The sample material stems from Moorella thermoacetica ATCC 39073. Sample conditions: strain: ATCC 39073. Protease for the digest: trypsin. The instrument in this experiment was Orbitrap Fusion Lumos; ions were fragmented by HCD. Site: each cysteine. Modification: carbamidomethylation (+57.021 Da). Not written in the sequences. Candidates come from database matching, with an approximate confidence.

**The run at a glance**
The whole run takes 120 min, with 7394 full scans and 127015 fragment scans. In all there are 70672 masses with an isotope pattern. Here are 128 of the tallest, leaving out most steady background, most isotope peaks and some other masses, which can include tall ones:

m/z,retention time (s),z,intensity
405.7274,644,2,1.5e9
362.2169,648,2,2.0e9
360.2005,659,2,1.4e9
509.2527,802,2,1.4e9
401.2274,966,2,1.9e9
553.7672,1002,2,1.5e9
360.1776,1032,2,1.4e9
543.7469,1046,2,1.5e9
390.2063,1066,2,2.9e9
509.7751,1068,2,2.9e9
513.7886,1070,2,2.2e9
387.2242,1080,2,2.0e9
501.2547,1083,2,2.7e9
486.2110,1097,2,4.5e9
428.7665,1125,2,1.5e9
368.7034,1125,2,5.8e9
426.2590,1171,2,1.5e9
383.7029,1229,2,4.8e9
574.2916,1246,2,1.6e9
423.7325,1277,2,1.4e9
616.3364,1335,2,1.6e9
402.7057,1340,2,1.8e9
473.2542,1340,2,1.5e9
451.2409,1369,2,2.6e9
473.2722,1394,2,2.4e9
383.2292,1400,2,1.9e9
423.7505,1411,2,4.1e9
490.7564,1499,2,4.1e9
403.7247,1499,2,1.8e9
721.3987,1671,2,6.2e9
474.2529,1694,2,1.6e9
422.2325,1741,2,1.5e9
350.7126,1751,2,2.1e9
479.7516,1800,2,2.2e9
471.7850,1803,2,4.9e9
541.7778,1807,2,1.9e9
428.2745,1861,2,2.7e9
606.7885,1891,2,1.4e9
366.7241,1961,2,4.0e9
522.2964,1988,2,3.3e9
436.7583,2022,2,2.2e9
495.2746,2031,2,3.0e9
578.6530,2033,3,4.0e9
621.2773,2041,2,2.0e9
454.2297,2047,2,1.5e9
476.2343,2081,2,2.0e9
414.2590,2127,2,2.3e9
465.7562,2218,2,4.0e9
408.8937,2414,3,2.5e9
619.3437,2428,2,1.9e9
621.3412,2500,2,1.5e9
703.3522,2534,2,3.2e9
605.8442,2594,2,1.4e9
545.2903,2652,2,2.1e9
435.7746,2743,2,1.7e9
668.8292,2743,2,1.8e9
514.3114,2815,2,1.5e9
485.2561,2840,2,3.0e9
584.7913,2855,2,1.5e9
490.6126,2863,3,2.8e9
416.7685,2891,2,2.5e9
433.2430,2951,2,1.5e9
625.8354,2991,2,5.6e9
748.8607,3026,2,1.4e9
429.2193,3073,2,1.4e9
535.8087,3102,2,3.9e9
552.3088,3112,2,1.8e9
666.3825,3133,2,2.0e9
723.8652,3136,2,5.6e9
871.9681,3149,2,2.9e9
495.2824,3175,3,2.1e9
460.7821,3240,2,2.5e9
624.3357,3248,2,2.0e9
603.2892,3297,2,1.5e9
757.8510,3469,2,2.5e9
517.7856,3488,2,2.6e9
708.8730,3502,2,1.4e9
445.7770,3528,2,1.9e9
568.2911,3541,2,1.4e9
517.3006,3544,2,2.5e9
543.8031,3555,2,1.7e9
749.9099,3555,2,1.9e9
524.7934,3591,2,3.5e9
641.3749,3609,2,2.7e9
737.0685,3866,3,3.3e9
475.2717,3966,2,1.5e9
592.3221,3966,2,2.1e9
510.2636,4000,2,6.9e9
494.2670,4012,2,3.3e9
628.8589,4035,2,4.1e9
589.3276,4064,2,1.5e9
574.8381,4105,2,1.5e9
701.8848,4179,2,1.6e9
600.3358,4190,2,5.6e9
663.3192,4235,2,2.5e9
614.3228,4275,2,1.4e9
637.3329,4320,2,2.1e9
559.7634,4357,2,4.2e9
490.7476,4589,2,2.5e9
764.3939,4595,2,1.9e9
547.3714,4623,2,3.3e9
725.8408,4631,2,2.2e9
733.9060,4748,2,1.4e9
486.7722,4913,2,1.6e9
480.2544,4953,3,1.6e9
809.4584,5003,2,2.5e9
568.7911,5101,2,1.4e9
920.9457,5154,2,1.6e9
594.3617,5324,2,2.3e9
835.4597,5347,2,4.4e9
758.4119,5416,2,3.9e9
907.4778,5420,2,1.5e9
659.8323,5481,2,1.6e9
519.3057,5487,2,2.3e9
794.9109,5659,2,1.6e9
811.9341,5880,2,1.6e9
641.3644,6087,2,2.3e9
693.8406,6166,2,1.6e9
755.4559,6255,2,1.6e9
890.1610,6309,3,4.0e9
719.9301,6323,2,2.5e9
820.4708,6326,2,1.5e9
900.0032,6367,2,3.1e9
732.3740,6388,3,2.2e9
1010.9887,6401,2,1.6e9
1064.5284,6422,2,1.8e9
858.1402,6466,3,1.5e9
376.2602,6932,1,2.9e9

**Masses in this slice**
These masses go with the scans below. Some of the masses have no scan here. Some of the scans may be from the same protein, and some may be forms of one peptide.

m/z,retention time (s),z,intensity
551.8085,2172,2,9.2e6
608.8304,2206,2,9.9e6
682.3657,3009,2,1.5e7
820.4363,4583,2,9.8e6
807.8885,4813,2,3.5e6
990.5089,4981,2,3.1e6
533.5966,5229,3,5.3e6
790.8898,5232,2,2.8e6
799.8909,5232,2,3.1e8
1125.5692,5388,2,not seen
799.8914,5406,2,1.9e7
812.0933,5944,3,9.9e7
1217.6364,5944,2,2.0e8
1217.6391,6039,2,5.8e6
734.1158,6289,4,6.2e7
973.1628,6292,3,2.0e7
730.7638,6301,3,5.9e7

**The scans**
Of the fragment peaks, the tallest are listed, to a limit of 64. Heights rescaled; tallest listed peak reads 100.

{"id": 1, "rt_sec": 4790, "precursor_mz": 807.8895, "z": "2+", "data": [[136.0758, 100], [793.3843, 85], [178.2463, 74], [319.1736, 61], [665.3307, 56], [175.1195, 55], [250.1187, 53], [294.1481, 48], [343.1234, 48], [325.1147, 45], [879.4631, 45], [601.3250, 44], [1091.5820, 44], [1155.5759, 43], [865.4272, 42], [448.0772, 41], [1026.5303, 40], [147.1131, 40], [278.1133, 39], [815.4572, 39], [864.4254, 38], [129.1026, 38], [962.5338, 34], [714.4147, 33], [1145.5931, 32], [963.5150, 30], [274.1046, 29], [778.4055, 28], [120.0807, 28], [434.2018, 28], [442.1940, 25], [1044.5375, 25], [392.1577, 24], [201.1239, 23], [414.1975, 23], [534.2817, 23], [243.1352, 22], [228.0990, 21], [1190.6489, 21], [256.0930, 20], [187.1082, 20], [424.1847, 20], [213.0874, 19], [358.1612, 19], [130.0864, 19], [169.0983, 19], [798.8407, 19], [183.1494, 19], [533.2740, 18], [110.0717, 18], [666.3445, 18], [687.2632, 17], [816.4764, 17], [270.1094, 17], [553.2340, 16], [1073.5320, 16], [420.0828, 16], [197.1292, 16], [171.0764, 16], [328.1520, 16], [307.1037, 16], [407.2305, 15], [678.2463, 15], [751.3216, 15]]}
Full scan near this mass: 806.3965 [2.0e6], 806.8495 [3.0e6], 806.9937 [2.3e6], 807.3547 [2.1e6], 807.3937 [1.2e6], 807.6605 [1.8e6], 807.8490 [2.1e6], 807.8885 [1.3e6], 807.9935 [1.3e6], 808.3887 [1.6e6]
Matched peaks: y6 665.3307, y2 294.1481, b4-H2O 343.1234, y8 879.4631, y10-CH4SO 1091.5820, y10 1155.5759, y9 1026.5303, y1 147.1131, y1-H2O 129.1026, y9-CH4SO 962.5338, y7-CH4SO 714.4147, b3 274.1046, y7 778.4055, immonium F 120.0807, b5-H2O 442.1940, y11-CH4SO 1190.6489, b3-H2O 256.0930, y1-NH3 130.0864, y3 407.2305
Best candidate: DGTSVEFTIGSNIM(ox)K (99%)

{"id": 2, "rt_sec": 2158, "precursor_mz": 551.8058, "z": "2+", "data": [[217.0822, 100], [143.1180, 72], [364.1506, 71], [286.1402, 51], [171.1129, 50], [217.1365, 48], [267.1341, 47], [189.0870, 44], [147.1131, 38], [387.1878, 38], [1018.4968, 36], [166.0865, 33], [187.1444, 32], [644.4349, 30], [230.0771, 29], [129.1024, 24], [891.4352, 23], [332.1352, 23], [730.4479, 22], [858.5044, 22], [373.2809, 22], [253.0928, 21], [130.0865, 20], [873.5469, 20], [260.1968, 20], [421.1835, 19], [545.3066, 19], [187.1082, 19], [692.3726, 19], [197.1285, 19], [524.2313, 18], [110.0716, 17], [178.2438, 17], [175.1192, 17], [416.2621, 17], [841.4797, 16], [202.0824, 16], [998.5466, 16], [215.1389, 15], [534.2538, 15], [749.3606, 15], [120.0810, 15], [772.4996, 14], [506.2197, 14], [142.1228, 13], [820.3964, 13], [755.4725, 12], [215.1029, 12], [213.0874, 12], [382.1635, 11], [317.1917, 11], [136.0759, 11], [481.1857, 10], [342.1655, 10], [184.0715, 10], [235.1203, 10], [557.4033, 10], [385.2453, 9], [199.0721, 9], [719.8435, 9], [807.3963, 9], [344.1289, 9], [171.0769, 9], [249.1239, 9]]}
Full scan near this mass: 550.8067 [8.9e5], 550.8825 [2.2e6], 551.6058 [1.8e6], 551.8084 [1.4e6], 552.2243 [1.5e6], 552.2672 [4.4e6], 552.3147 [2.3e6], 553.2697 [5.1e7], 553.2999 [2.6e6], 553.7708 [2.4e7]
Matched peaks: y1 147.1131, y6 644.4349, b2 230.0771, y1-H2O 129.1024, y3 373.2809, y1-NH3 130.0865, y8 873.5469, y2 260.1968, a2 202.0824, y7 772.4996, y7-NH3 755.4725, y5 557.4033
Best candidate: NDTQSAILLK (90%)

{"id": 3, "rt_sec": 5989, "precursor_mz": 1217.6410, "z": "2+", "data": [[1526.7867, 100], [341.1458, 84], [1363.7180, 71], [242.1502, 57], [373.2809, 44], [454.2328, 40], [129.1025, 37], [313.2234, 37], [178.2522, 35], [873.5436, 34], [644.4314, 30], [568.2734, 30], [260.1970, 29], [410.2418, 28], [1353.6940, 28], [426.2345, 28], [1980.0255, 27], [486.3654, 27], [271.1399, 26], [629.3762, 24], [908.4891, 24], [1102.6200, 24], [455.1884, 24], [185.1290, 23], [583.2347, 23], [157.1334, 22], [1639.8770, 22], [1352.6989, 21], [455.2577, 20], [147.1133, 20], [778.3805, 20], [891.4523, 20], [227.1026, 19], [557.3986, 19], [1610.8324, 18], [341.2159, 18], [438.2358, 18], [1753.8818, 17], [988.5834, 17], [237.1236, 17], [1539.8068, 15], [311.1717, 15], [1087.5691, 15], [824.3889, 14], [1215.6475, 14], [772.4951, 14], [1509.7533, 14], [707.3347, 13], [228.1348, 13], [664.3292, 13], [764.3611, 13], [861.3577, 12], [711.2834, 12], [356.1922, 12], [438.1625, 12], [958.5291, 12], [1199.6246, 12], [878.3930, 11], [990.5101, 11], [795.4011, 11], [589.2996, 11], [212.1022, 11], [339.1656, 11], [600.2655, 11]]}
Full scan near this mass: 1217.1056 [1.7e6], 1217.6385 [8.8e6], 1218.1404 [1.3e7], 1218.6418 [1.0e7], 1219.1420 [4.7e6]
Compared with scan 2, this peptide measures about 1331.67 Da heavier. The peaks in common include that scan's y1, y2, y3, y5, y6, y7 and y8.
Matched peaks: y13 1526.7867, int. NPE 341.1458, y12 1363.7180, b3 242.1502, y3 373.2809, int. PENI 454.2328, y1-H2O 129.1025, a4 313.2234, y8 873.5436, y6 644.4314, y2 260.1970, y17 1980.0255, y4 486.3654, int. GVN 271.1399, b9 908.4891, y10 1102.6200, int. NPEN 455.1884, b2 185.1290, a2 157.1334, y14 1639.8770, b5 455.2577, y1 147.1133, b8-NH3 778.3805, b9-NH3 891.4523, int. PE 227.1026, y5 557.3986, b4 341.2159, b5-NH3 438.2358, y9 988.5834, int. VNP 311.1717, y7 772.4951, y13-NH3 1509.7533, int. NI 228.1348, b7-NH3 664.3292, int. PENIYF 764.3611, y11-NH3 1199.6246, y17++ 990.5101, b8 795.4011, int. NP 212.1022
Best candidate: ALGVNPENIYFNNDTQSAILLK (99%)

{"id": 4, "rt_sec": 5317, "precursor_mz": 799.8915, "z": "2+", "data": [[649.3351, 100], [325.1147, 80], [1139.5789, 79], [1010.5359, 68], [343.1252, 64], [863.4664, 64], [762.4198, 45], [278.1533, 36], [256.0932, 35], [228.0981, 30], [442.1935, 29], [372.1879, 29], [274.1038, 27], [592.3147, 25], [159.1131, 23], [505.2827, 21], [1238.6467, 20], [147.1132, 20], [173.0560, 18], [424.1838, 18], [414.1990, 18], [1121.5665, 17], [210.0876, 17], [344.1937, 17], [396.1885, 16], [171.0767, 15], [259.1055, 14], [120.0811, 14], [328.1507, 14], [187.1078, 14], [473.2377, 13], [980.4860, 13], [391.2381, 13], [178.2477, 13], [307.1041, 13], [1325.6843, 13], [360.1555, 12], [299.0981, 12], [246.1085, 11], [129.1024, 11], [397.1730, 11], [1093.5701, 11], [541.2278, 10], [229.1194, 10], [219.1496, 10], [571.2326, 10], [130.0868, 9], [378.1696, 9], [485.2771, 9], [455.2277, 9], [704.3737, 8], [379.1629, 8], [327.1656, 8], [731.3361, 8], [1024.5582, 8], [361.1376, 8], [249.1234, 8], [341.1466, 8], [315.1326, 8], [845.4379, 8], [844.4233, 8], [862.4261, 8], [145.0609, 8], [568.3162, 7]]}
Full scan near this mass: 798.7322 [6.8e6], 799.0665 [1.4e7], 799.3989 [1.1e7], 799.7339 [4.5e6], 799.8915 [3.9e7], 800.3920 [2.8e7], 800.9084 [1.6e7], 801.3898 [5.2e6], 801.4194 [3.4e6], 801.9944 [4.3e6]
Against scan 1, the neutral mass is about 16.00 Da lighter. Recurring here: scan 1's b3 and y1. Moved by the same mass: scan 1's y2 to 278.1533, y3 to 391.2381, y6 to 649.3351, y7 to 762.4198, y8 to 863.4664.
Matched peaks: y6 649.3351, y10 1139.5789, y9 1010.5359, b4-H2O 343.1252, y8 863.4664, y7 762.4198, y2 278.1533, b3-H2O 256.0932, b5-H2O 442.1935, int. IGSN 372.1879, b3 274.1038, y5 592.3147, int. SV-CO 159.1131, y4 505.2827, y11 1238.6467, y1 147.1132, b2 173.0560, y10-H2O 1121.5665, int. GSN 259.1055, immonium F 120.0811, int. SV 187.1078, y3 391.2381, y12 1325.6843, int. EFT-H2O 360.1555, a3 246.1085, y1-H2O 129.1024, int. VE 229.1194, b6-H2O 571.2326, y1-NH3 130.0868, int. EFT 378.1696, b4 361.1376, int. FT 249.1234, a2 145.0609
Best candidate: DGTSVEFTIGSNIMK (99%)

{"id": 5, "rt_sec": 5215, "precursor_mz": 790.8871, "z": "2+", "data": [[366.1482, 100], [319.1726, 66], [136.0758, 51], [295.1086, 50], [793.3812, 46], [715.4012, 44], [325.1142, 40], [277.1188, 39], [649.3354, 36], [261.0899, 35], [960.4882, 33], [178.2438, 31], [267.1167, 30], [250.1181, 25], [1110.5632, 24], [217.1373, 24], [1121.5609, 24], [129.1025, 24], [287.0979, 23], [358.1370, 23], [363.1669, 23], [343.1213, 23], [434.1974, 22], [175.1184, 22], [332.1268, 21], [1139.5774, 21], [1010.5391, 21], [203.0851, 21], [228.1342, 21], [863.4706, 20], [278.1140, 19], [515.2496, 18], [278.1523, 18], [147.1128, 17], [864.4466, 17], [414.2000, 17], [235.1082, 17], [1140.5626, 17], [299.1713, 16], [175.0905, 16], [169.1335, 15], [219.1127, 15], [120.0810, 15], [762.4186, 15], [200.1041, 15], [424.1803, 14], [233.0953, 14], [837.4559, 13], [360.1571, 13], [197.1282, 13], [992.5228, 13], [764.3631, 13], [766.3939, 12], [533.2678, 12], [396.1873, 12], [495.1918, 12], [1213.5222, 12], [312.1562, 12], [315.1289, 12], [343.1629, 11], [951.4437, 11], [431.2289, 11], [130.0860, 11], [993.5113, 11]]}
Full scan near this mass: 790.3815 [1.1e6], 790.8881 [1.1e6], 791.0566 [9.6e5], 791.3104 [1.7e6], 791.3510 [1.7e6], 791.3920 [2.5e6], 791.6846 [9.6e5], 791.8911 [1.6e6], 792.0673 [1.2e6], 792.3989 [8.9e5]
Matched peaks: b4-H2O 325.1142, y6 649.3354, y10-H2O 1121.5609, y1-H2O 129.1025, b4 343.1213, y10 1139.5774, y9 1010.5391, y8 863.4706, y2 278.1523, y1 147.1128, immonium F 120.0810, y7 762.4186, b5-H2O 424.1803, y9-H2O 992.5228, a4 315.1289, y1-NH3 130.0860, y9-NH3 993.5113
Best candidate: DGT(-h2o)SVEFTIGSNIMK (30%) or D(-h2o)GTSVEFTIGSNIMK (30%) or DGTS(-h2o)VEFTIGSNIMK (25%)

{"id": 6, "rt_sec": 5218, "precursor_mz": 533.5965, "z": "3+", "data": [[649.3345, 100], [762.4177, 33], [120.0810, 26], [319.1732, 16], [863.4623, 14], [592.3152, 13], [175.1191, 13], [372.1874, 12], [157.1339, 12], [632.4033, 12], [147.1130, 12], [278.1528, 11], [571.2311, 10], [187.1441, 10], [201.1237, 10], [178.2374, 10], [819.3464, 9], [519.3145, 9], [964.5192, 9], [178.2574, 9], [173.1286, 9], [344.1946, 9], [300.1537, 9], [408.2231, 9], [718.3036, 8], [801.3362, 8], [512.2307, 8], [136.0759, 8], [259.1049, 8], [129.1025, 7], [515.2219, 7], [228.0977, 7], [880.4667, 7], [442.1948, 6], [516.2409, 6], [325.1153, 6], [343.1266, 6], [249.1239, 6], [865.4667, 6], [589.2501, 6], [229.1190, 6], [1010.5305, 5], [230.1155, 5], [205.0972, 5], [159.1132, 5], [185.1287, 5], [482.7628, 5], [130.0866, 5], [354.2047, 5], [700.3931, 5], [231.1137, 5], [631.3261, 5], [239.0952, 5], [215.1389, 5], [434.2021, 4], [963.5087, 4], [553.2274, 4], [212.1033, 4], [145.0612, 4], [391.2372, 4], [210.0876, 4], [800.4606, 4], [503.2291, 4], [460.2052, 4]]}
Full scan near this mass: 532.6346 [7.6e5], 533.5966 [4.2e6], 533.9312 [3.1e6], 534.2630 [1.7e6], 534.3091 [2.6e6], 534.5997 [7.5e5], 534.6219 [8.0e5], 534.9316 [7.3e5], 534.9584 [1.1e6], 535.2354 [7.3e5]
Same neutral mass as scan 4, in a different charge state, but 2 min earlier. Shared peaks include that scan's y1, y2, y3, y5, y6, y7, y8 and y9.
Matched peaks: y6 649.3345, y7 762.4177, immonium F 120.0810, y8 863.4623, y5 592.3152, int. IGSN 372.1874, y1 147.1130, y2 278.1528, b6-H2O 571.2311, int. TI-CO 187.1441, int. VE-CO 201.1237, b8-H2O 819.3464, b7-H2O 718.3036, int. GSN 259.1049, y1-H2O 129.1025, b5-H2O 442.1948, b4-H2O 343.1266, int. FT 249.1239, b6 589.2501, int. VE 229.1190, y9 1010.5305, y1-NH3 130.0866, int. FT-H2O 231.1137, y6-H2O 631.3261, int. TI 215.1389, a2 145.0612, y3 391.2372, b5 460.2052
Best candidate: DGTSVEFTIGSNIMK (99%)

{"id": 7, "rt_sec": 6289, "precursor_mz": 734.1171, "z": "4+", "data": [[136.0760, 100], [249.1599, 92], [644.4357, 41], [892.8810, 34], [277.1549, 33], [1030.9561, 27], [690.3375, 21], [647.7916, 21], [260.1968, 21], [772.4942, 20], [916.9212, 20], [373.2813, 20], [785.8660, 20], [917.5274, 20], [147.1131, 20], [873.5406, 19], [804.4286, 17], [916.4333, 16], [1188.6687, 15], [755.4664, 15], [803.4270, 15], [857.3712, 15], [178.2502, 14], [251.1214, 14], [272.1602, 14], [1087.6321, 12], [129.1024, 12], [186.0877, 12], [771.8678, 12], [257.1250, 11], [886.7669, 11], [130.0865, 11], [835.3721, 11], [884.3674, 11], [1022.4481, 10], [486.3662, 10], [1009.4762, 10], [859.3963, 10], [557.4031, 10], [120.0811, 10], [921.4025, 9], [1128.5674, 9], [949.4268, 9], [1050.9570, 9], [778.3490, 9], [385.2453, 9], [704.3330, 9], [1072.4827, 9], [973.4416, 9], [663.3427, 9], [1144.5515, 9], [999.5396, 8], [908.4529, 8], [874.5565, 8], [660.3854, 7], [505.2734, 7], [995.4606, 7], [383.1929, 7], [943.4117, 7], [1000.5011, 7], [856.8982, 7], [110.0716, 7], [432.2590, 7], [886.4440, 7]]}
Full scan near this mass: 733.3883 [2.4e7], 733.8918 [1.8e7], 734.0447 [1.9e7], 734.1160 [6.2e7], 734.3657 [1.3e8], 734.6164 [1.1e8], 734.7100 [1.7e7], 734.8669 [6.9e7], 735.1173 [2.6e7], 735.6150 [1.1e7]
Matched peaks: immonium Y 136.0760, a2 249.1599, y6 644.4357, b2 277.1549, y2 260.1968, y7 772.4942, y3 373.2813, y1 147.1131, y8 873.5406, y7-NH3 755.4664, int. SAI 272.1602, y1-H2O 129.1024, int. AN 186.0877, int. ANA 257.1250, y1-NH3 130.0865, y4 486.3662, y5 557.4031, immonium F 120.0811, int. SAIL 385.2453, y20++ 1144.5515
Best candidate: YLANALGVNPENIYFNNDTQSAILLK, carrying a potassium ion in place of a proton (+37.956 Da) at an undetermined site (40%)

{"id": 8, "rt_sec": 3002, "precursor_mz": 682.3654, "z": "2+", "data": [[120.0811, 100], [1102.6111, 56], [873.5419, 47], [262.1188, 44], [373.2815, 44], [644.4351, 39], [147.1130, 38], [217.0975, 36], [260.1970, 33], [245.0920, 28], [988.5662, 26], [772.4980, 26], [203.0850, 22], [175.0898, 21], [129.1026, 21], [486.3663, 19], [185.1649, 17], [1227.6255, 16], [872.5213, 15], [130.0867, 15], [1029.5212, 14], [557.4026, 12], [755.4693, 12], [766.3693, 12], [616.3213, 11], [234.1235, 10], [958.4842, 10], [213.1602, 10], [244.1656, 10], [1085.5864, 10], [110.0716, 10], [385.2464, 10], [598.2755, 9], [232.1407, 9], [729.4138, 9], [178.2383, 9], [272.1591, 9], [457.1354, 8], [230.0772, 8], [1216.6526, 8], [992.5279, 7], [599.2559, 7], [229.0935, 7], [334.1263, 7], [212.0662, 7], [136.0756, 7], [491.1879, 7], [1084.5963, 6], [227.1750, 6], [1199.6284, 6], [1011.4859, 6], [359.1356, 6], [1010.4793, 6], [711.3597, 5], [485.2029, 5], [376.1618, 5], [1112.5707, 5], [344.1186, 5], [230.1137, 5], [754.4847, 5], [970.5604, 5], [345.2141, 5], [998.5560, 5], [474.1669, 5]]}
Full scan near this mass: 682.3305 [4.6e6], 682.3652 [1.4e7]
Against scan 2, the neutral mass is about 261.12 Da heavier. Recurring here: scan 2's y1, y2, y3, y5, y6, y7 and y8. Shifted by that mass: scan 2's b2 to 491.1879 (b4 here).
Matched peaks: immonium F 120.0811, y10 1102.6111, y8 873.5419, b2 262.1188, y3 373.2815, y6 644.4351, y1 147.1130, y2 260.1970, b2-NH3 245.0920, y9 988.5662, y7 772.4980, y1-H2O 129.1026, y4 486.3663, y1-NH3 130.0867, y5 557.4026, y7-NH3 755.4693, a2 234.1235, y10-NH3 1085.5864, int. SAIL 385.2464, int. SAI 272.1591, int. ND 230.0772, y11 1216.6526, int. NN 229.0935, b4 491.1879, y10-H2O 1084.5963, int. IL 227.1750, b3-NH3 359.1356, b3 376.1618, int. NND 344.1186, int. TQ 230.1137, y7-H2O 754.4847, y9-H2O 970.5604, b4-NH3 474.1669
Best candidate: FNNDTQSAILLK (99%)

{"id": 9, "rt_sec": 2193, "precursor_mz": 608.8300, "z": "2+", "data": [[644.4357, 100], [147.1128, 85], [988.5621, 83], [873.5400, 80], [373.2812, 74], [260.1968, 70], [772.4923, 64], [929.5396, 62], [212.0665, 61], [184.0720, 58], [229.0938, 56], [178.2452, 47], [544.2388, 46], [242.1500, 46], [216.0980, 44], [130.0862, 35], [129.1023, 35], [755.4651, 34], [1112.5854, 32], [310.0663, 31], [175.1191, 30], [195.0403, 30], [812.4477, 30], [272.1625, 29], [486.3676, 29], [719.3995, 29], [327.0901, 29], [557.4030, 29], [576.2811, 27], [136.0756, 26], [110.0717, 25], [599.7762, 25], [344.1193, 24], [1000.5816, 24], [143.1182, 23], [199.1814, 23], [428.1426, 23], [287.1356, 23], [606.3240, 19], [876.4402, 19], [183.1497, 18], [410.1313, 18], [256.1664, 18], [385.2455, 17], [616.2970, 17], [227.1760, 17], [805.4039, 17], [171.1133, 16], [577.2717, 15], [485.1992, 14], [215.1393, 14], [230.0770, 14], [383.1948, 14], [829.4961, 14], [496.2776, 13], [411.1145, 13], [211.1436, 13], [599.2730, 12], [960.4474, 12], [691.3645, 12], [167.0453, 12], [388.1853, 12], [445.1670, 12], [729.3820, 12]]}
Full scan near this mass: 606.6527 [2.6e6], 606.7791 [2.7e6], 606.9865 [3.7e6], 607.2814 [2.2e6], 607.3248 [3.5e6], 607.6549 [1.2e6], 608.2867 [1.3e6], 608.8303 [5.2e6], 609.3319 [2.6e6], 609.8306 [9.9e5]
Compared with scan 2, this peptide measures about 114.05 Da heavier. Recurring here: scan 2's y1, y2, y3, y5, y6, y7 and y8. Moved by the same mass: scan 2's b2 to 344.1193 (b3 here).
Matched peaks: y6 644.4357, y1 147.1128, y9 988.5621, y8 873.5400, y3 373.2812, y2 260.1968, y7 772.4923, b2-NH3 212.0665, b2 229.0938, int. QS 216.0980, y1-NH3 130.0862, y1-H2O 129.1023, y7-NH3 755.4651, int. SAI 272.1625, y4 486.3676, b3-NH3 327.0901, y5 557.4030, b3 344.1193, int. IL-CO 199.1814, b4-NH3 428.1426, int. QSA 287.1356, int. SAIL 385.2455, int. IL 227.1760, int. ND 230.0770, int. TQSA 388.1853, b4 445.1670
Best candidate: NNDTQSAILLK (99%)

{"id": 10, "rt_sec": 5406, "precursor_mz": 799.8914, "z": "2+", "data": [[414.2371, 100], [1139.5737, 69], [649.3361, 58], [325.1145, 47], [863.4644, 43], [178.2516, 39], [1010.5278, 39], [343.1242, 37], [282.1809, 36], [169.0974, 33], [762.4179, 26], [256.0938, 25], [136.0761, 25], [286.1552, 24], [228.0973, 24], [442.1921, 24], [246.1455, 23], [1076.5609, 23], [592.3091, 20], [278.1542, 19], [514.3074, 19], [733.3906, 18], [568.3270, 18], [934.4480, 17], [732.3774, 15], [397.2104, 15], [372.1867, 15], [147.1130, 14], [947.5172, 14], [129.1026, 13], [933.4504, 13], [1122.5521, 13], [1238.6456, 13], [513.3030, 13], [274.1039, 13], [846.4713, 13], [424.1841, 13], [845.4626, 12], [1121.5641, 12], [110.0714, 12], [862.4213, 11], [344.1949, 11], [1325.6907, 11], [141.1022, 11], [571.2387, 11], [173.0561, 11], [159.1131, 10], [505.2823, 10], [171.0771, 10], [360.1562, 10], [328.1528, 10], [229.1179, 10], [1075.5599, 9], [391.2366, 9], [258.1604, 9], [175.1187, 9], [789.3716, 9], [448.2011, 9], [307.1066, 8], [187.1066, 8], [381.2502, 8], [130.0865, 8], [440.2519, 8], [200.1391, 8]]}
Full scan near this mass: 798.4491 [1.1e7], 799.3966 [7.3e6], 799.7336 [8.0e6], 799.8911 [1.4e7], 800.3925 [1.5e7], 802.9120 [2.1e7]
Same precursor as scan 4. Shared peaks include scan 4's y5, y6, y7, y8, y9, y10, y11 and y12.
Matched peaks: y10 1139.5737, y6 649.3361, y8 863.4644, y9 1010.5278, b4-H2O 343.1242, y7 762.4179, b3-H2O 256.0938, b5-H2O 442.1921, y5 592.3091, y2 278.1542, int. IGSN 372.1867, y1 147.1130, y1-H2O 129.1026, y10-NH3 1122.5521, y11 1238.6456, b3 274.1039, y8-H2O M+1 846.4713, y8-H2O 845.4626, y10-H2O 1121.5641, y12 1325.6907, b6-H2O 571.2387, b2 173.0561, y4 505.2823, y3 391.2366, y1-NH3 130.0865
Best candidate: DGTSVEFTIGSNIMK (99%)

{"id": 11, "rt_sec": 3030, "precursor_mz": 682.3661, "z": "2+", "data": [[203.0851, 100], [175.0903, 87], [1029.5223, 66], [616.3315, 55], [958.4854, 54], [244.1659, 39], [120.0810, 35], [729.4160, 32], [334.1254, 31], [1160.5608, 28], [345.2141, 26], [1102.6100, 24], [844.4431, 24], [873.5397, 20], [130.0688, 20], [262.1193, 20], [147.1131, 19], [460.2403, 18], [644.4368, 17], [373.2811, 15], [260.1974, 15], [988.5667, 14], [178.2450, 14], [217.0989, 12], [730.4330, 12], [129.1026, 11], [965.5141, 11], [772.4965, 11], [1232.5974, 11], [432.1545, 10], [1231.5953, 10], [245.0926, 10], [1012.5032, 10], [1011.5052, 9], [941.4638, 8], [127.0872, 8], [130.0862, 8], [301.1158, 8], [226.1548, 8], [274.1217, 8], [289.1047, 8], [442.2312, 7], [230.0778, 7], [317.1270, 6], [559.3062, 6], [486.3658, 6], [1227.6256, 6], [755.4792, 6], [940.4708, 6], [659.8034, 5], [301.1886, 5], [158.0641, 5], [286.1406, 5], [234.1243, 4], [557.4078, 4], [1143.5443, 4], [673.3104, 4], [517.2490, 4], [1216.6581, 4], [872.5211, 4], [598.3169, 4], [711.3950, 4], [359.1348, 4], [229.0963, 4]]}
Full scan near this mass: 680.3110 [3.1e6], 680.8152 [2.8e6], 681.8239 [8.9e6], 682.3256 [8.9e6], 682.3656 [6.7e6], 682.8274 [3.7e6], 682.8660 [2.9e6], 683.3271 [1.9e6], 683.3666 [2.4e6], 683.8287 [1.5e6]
Same precursor as scan 8 and at about the same time. The peaks in common include that scan's y4, y5, y6, y7, y8, y9, y10 and y11.
Matched peaks: immonium F 120.0810, y10 1102.6100, y8 873.5397, b2 262.1193, y1 147.1131, y6 644.4368, y3 373.2811, y2 260.1974, y9 988.5667, y1-H2O 129.1026, y7 772.4965, b2-NH3 245.0926, y1-NH3 130.0862, y4 486.3658, a2 234.1243, y5 557.4078, y11 1216.6581, b3-NH3 359.1348
Best candidate: FNNDTQSAILLK (99%)

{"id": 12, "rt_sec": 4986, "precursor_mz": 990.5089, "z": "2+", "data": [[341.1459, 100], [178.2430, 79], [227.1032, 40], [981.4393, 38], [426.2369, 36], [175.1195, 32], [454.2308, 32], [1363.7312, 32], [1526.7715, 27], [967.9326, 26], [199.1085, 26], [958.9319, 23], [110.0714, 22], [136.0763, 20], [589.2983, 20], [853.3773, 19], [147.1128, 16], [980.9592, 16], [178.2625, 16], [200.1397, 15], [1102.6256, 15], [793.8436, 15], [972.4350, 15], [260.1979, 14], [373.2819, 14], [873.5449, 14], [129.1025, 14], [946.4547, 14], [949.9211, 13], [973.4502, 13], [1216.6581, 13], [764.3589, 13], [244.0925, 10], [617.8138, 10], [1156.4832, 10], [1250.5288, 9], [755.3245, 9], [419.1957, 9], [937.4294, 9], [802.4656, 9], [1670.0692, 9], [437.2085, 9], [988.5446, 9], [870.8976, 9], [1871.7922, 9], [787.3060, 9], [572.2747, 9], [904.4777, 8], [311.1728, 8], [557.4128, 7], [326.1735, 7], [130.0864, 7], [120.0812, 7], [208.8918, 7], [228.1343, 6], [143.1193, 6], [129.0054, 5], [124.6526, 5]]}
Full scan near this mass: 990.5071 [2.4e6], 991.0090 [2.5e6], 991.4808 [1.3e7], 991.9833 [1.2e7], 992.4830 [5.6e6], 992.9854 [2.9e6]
Compared with scan 3, this peptide measures about 454.26 Da lighter. Recurring here: that scan's y1, y2, y3, y8, y10, y12 and y13. Shifted by that mass: scan 3's b8 to 341.1459 (b3 here), b9 to 454.2308 (b4 here).
Matched peaks: b3 341.1459, b2 227.1032, a4 426.2369, b4 454.2308, y12 1363.7312, y13 1526.7715, a2 199.1085, immonium Y 136.0763, y1 147.1128, int. NI-CO 200.1397, y10 1102.6256, y2 260.1979, y3 373.2819, y8 873.5449, y1-H2O 129.1025, y11 1216.6581, b6 764.3589, int. EN 244.0925, b4-NH3 437.2085, y5 557.4128, y1-NH3 130.0864, immonium F 120.0812, int. NI 228.1343
Best candidate: PENIYFNNDTQSAILLK (99%)

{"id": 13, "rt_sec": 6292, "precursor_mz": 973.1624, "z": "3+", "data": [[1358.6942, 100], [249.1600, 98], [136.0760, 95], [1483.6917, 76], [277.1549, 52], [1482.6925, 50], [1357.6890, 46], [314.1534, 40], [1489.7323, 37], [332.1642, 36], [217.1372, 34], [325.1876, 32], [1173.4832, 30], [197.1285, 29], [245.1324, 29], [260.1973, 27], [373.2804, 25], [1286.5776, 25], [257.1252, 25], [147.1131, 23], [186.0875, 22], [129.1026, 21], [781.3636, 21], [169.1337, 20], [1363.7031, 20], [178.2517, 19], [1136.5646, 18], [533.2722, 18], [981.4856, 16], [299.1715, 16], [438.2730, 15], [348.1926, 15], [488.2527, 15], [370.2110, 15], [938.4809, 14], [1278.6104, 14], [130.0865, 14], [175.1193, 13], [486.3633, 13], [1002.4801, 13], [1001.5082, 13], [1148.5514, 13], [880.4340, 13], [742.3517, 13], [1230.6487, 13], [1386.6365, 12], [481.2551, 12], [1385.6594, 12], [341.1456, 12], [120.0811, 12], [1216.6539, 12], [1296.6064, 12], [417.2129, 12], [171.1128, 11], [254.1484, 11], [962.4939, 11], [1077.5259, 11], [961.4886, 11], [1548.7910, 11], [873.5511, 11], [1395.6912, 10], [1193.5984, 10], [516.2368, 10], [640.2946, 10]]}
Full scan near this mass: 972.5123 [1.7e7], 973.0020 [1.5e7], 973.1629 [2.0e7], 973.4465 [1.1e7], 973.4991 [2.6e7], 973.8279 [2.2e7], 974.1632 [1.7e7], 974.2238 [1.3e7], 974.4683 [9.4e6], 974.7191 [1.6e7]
Against scan 3, this peptide measures about 483.20 Da heavier. Recurring here: scan 3's y1, y2, y3 and y4. Moved by the same mass: that scan's b8 to 1278.6104 (b12 here).
Matched peaks: a2 249.1600, immonium Y 136.0760, b2 277.1549, y2 260.1973, y3 373.2804, int. ANA 257.1252, y1 147.1131, y1-H2O 129.1026, y20++ 1136.5646, b5 533.2722, int. LAN 299.1715, b3 348.1926, int. LANA 370.2110, b12 1278.6104, y1-NH3 130.0865, y4 486.3633, y17++ 1001.5082, immonium F 120.0811, y11 1216.6539
Best candidate: YLANALGVNPENIYFNNDTQSAILLK with a sodium ion in place of a proton (+21.982 Da) (unlocalised) (90%)

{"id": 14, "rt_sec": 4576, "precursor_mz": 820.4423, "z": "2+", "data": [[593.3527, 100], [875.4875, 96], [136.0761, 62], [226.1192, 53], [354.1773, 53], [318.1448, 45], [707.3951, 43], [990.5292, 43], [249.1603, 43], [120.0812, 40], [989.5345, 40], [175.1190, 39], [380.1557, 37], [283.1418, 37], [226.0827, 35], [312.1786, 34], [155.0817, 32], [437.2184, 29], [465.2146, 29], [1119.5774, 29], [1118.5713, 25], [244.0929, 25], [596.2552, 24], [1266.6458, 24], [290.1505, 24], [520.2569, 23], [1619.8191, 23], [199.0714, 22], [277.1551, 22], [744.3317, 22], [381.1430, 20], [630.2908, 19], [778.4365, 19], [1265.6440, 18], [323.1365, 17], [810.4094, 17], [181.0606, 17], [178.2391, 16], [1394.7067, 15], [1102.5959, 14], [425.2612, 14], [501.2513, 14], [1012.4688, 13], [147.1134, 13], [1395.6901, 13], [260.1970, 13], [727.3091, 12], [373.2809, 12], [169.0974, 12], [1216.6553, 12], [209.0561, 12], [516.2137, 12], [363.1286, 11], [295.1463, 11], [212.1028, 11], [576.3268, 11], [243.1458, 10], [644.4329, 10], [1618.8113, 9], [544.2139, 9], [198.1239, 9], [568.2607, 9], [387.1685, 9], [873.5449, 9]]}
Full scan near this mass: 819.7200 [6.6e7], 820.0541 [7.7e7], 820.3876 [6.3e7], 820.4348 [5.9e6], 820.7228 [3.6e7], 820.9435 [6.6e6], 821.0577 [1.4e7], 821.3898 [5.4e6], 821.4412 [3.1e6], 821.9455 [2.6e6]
Relative to scan 11, this peptide measures about 276.15 Da heavier. Shared peaks include scan 11's y1, y2, y3, y6, y8 and y11.
Matched peaks: immonium Y 136.0761, a2 249.1603, immonium F 120.0812, b4-H2O 520.2569, b2 277.1551, y1 147.1134, y2 260.1970, y3 373.2809, y11 1216.6553, y6 644.4329, y8 873.5449
Best candidate: IYFNNDTQSAILLK (90%)

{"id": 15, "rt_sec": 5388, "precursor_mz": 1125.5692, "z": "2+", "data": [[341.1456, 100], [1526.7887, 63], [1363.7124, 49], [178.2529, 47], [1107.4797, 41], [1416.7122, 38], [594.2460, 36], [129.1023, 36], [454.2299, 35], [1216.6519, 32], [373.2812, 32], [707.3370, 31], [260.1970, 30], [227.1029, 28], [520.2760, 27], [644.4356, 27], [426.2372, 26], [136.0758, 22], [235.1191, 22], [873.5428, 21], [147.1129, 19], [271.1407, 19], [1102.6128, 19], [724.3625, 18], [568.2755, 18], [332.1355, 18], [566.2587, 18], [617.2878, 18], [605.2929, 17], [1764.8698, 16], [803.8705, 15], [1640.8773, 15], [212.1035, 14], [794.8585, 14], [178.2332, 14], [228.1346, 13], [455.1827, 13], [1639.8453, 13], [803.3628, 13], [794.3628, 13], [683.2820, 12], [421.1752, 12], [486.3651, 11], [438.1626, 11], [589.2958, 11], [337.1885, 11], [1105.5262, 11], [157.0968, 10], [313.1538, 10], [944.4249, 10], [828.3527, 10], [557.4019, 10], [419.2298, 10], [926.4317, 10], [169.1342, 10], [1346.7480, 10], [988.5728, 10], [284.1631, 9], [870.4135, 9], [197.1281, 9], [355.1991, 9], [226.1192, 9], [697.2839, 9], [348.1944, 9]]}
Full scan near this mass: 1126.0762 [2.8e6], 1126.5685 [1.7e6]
Compared with scan 3, the neutral mass is about 184.14 Da lighter. The peaks in common include that scan's y4, y5, y6, y8, y9, y10, y12 and y13. Moved by the same mass: scan 3's b9 to 724.3625 (b7 here).
Matched peaks: int. NPE 341.1456, y13 1526.7887, y12 1363.7124, b6-NH3 594.2460, a2 129.1023, int. PENI 454.2299, y11 1216.6519, y3 373.2812, b7-NH3 707.3370, y2 260.1970, y6 644.4356, immonium Y 136.0758, y8 873.5428, y1 147.1129, b3 271.1407, y10 1102.6128, b7 724.3625, y4 486.3651, b2 157.0968, y5 557.4019, y9 988.5728
Best candidate: GVNPENIYFNNDTQSAILLK (99%)

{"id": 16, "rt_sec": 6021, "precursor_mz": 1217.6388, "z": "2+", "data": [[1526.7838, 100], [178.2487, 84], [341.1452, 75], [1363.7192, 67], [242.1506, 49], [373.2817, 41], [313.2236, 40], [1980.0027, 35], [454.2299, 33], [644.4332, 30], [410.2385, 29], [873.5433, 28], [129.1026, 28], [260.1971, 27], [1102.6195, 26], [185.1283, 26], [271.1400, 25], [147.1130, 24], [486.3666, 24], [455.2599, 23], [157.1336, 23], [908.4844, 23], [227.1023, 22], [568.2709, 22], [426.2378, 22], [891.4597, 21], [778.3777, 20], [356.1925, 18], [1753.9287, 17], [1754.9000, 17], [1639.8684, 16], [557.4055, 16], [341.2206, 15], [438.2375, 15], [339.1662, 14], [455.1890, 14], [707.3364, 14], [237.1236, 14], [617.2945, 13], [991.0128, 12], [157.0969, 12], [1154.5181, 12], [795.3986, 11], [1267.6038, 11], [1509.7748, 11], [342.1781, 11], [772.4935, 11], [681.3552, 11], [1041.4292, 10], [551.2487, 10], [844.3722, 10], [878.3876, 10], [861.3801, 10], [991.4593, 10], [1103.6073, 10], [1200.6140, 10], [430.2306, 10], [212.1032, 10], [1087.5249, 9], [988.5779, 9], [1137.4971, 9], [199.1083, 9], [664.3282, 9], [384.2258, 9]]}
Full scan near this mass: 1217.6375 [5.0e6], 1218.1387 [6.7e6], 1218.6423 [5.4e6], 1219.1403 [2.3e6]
Same precursor as scan 3. The peaks in common include that scan's y7, y8, y9, y10, y12, y13, y14 and y17.
Matched peaks: y13 1526.7838, int. NPE 341.1452, y12 1363.7192, b3 242.1506, y3 373.2817, a4 313.2236, y17 1980.0027, int. PENI 454.2299, y6 644.4332, y8 873.5433, y1-H2O 129.1026, y2 260.1971, y10 1102.6195, b2 185.1283, int. GVN 271.1400, y1 147.1130, y4 486.3666, b5 455.2599, a2 157.1336, b9 908.4844, int. PE 227.1023, b9-NH3 891.4597, b8-NH3 778.3777, y15 1753.9287, y14 1639.8684, y5 557.4055, b4 341.2206, b5-NH3 438.2375, int. NPEN 455.1890, int. PENIY 617.2945, int. GV 157.0969, b8 795.3986, y13-NH3 1509.7748, y7 772.4935, b7 681.3552, b11-H2O 1200.6140, int. NP 212.1032, y9 988.5779, int. PE-CO 199.1083, b7-NH3 664.3282, int. LGVN 384.2258
Best candidate: ALGVNPENIYFNNDTQSAILLK (99%)

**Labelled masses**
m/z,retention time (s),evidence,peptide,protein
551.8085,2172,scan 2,NDTQSAILLK,Copper amine oxidase-like protein (Q2RG10)
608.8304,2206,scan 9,NNDTQSAILLK,Copper amine oxidase-like protein (Q2RG10)
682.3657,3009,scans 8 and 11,FNNDTQSAILLK,Copper amine oxidase-like protein (Q2RG10)
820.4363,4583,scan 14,IYFNNDTQSAILLK,Copper amine oxidase-like protein (Q2RG10)
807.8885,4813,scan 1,DGTSVEFTIGSNIM(ox)K,Copper amine oxidase-like protein (Q2RG10)
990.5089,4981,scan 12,PENIYFNNDTQSAILLK,Copper amine oxidase-like protein (Q2RG10)
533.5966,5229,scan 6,DGTSVEFTIGSNIMK,Copper amine oxidase-like protein (Q2RG10)
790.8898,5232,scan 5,DGT(-h2o)SVEFTIGSNIMK (site uncertain),Copper amine oxidase-like protein (Q2RG10)
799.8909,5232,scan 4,DGTSVEFTIGSNIMK,Copper amine oxidase-like protein (Q2RG10)
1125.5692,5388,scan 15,GVNPENIYFNNDTQSAILLK,Copper amine oxidase-like protein (Q2RG10)
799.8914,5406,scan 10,DGTSVEFTIGSNIMK,Copper amine oxidase-like protein (Q2RG10)
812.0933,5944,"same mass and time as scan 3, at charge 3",ALGVNPENIYFNNDTQSAILLK,Copper amine oxidase-like protein (Q2RG10)
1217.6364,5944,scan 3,ALGVNPENIYFNNDTQSAILLK,Copper amine oxidase-like protein (Q2RG10)
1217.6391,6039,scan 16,ALGVNPENIYFNNDTQSAILLK,Copper amine oxidase-like protein (Q2RG10)
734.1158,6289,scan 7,YLANALGVNPENIYFNNDTQSAILLK with a potassium ion in place of a proton (+37.956 Da); the site is not settled (only a guess),"Copper amine oxidase-like protein (Q2RG10), if the peptide is right"
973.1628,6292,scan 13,"YLANALGVNPENIYFNNDTQSAILLK, carrying a sodium ion in place of a proton (+21.982 Da) at an undetermined site",Copper amine oxidase-like protein (Q2RG10)
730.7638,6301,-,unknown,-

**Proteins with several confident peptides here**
- Scans 1, 2, 3, 4, 5, 6, 8, 9, 10, 11, 12, 13, 14, 15 and 16: 9 peptides of Copper amine oxidase-like protein (Moth_2343, Q2RG10). These scans cover residues 663-703 of its 751 residues. Scan 7 may belong here too.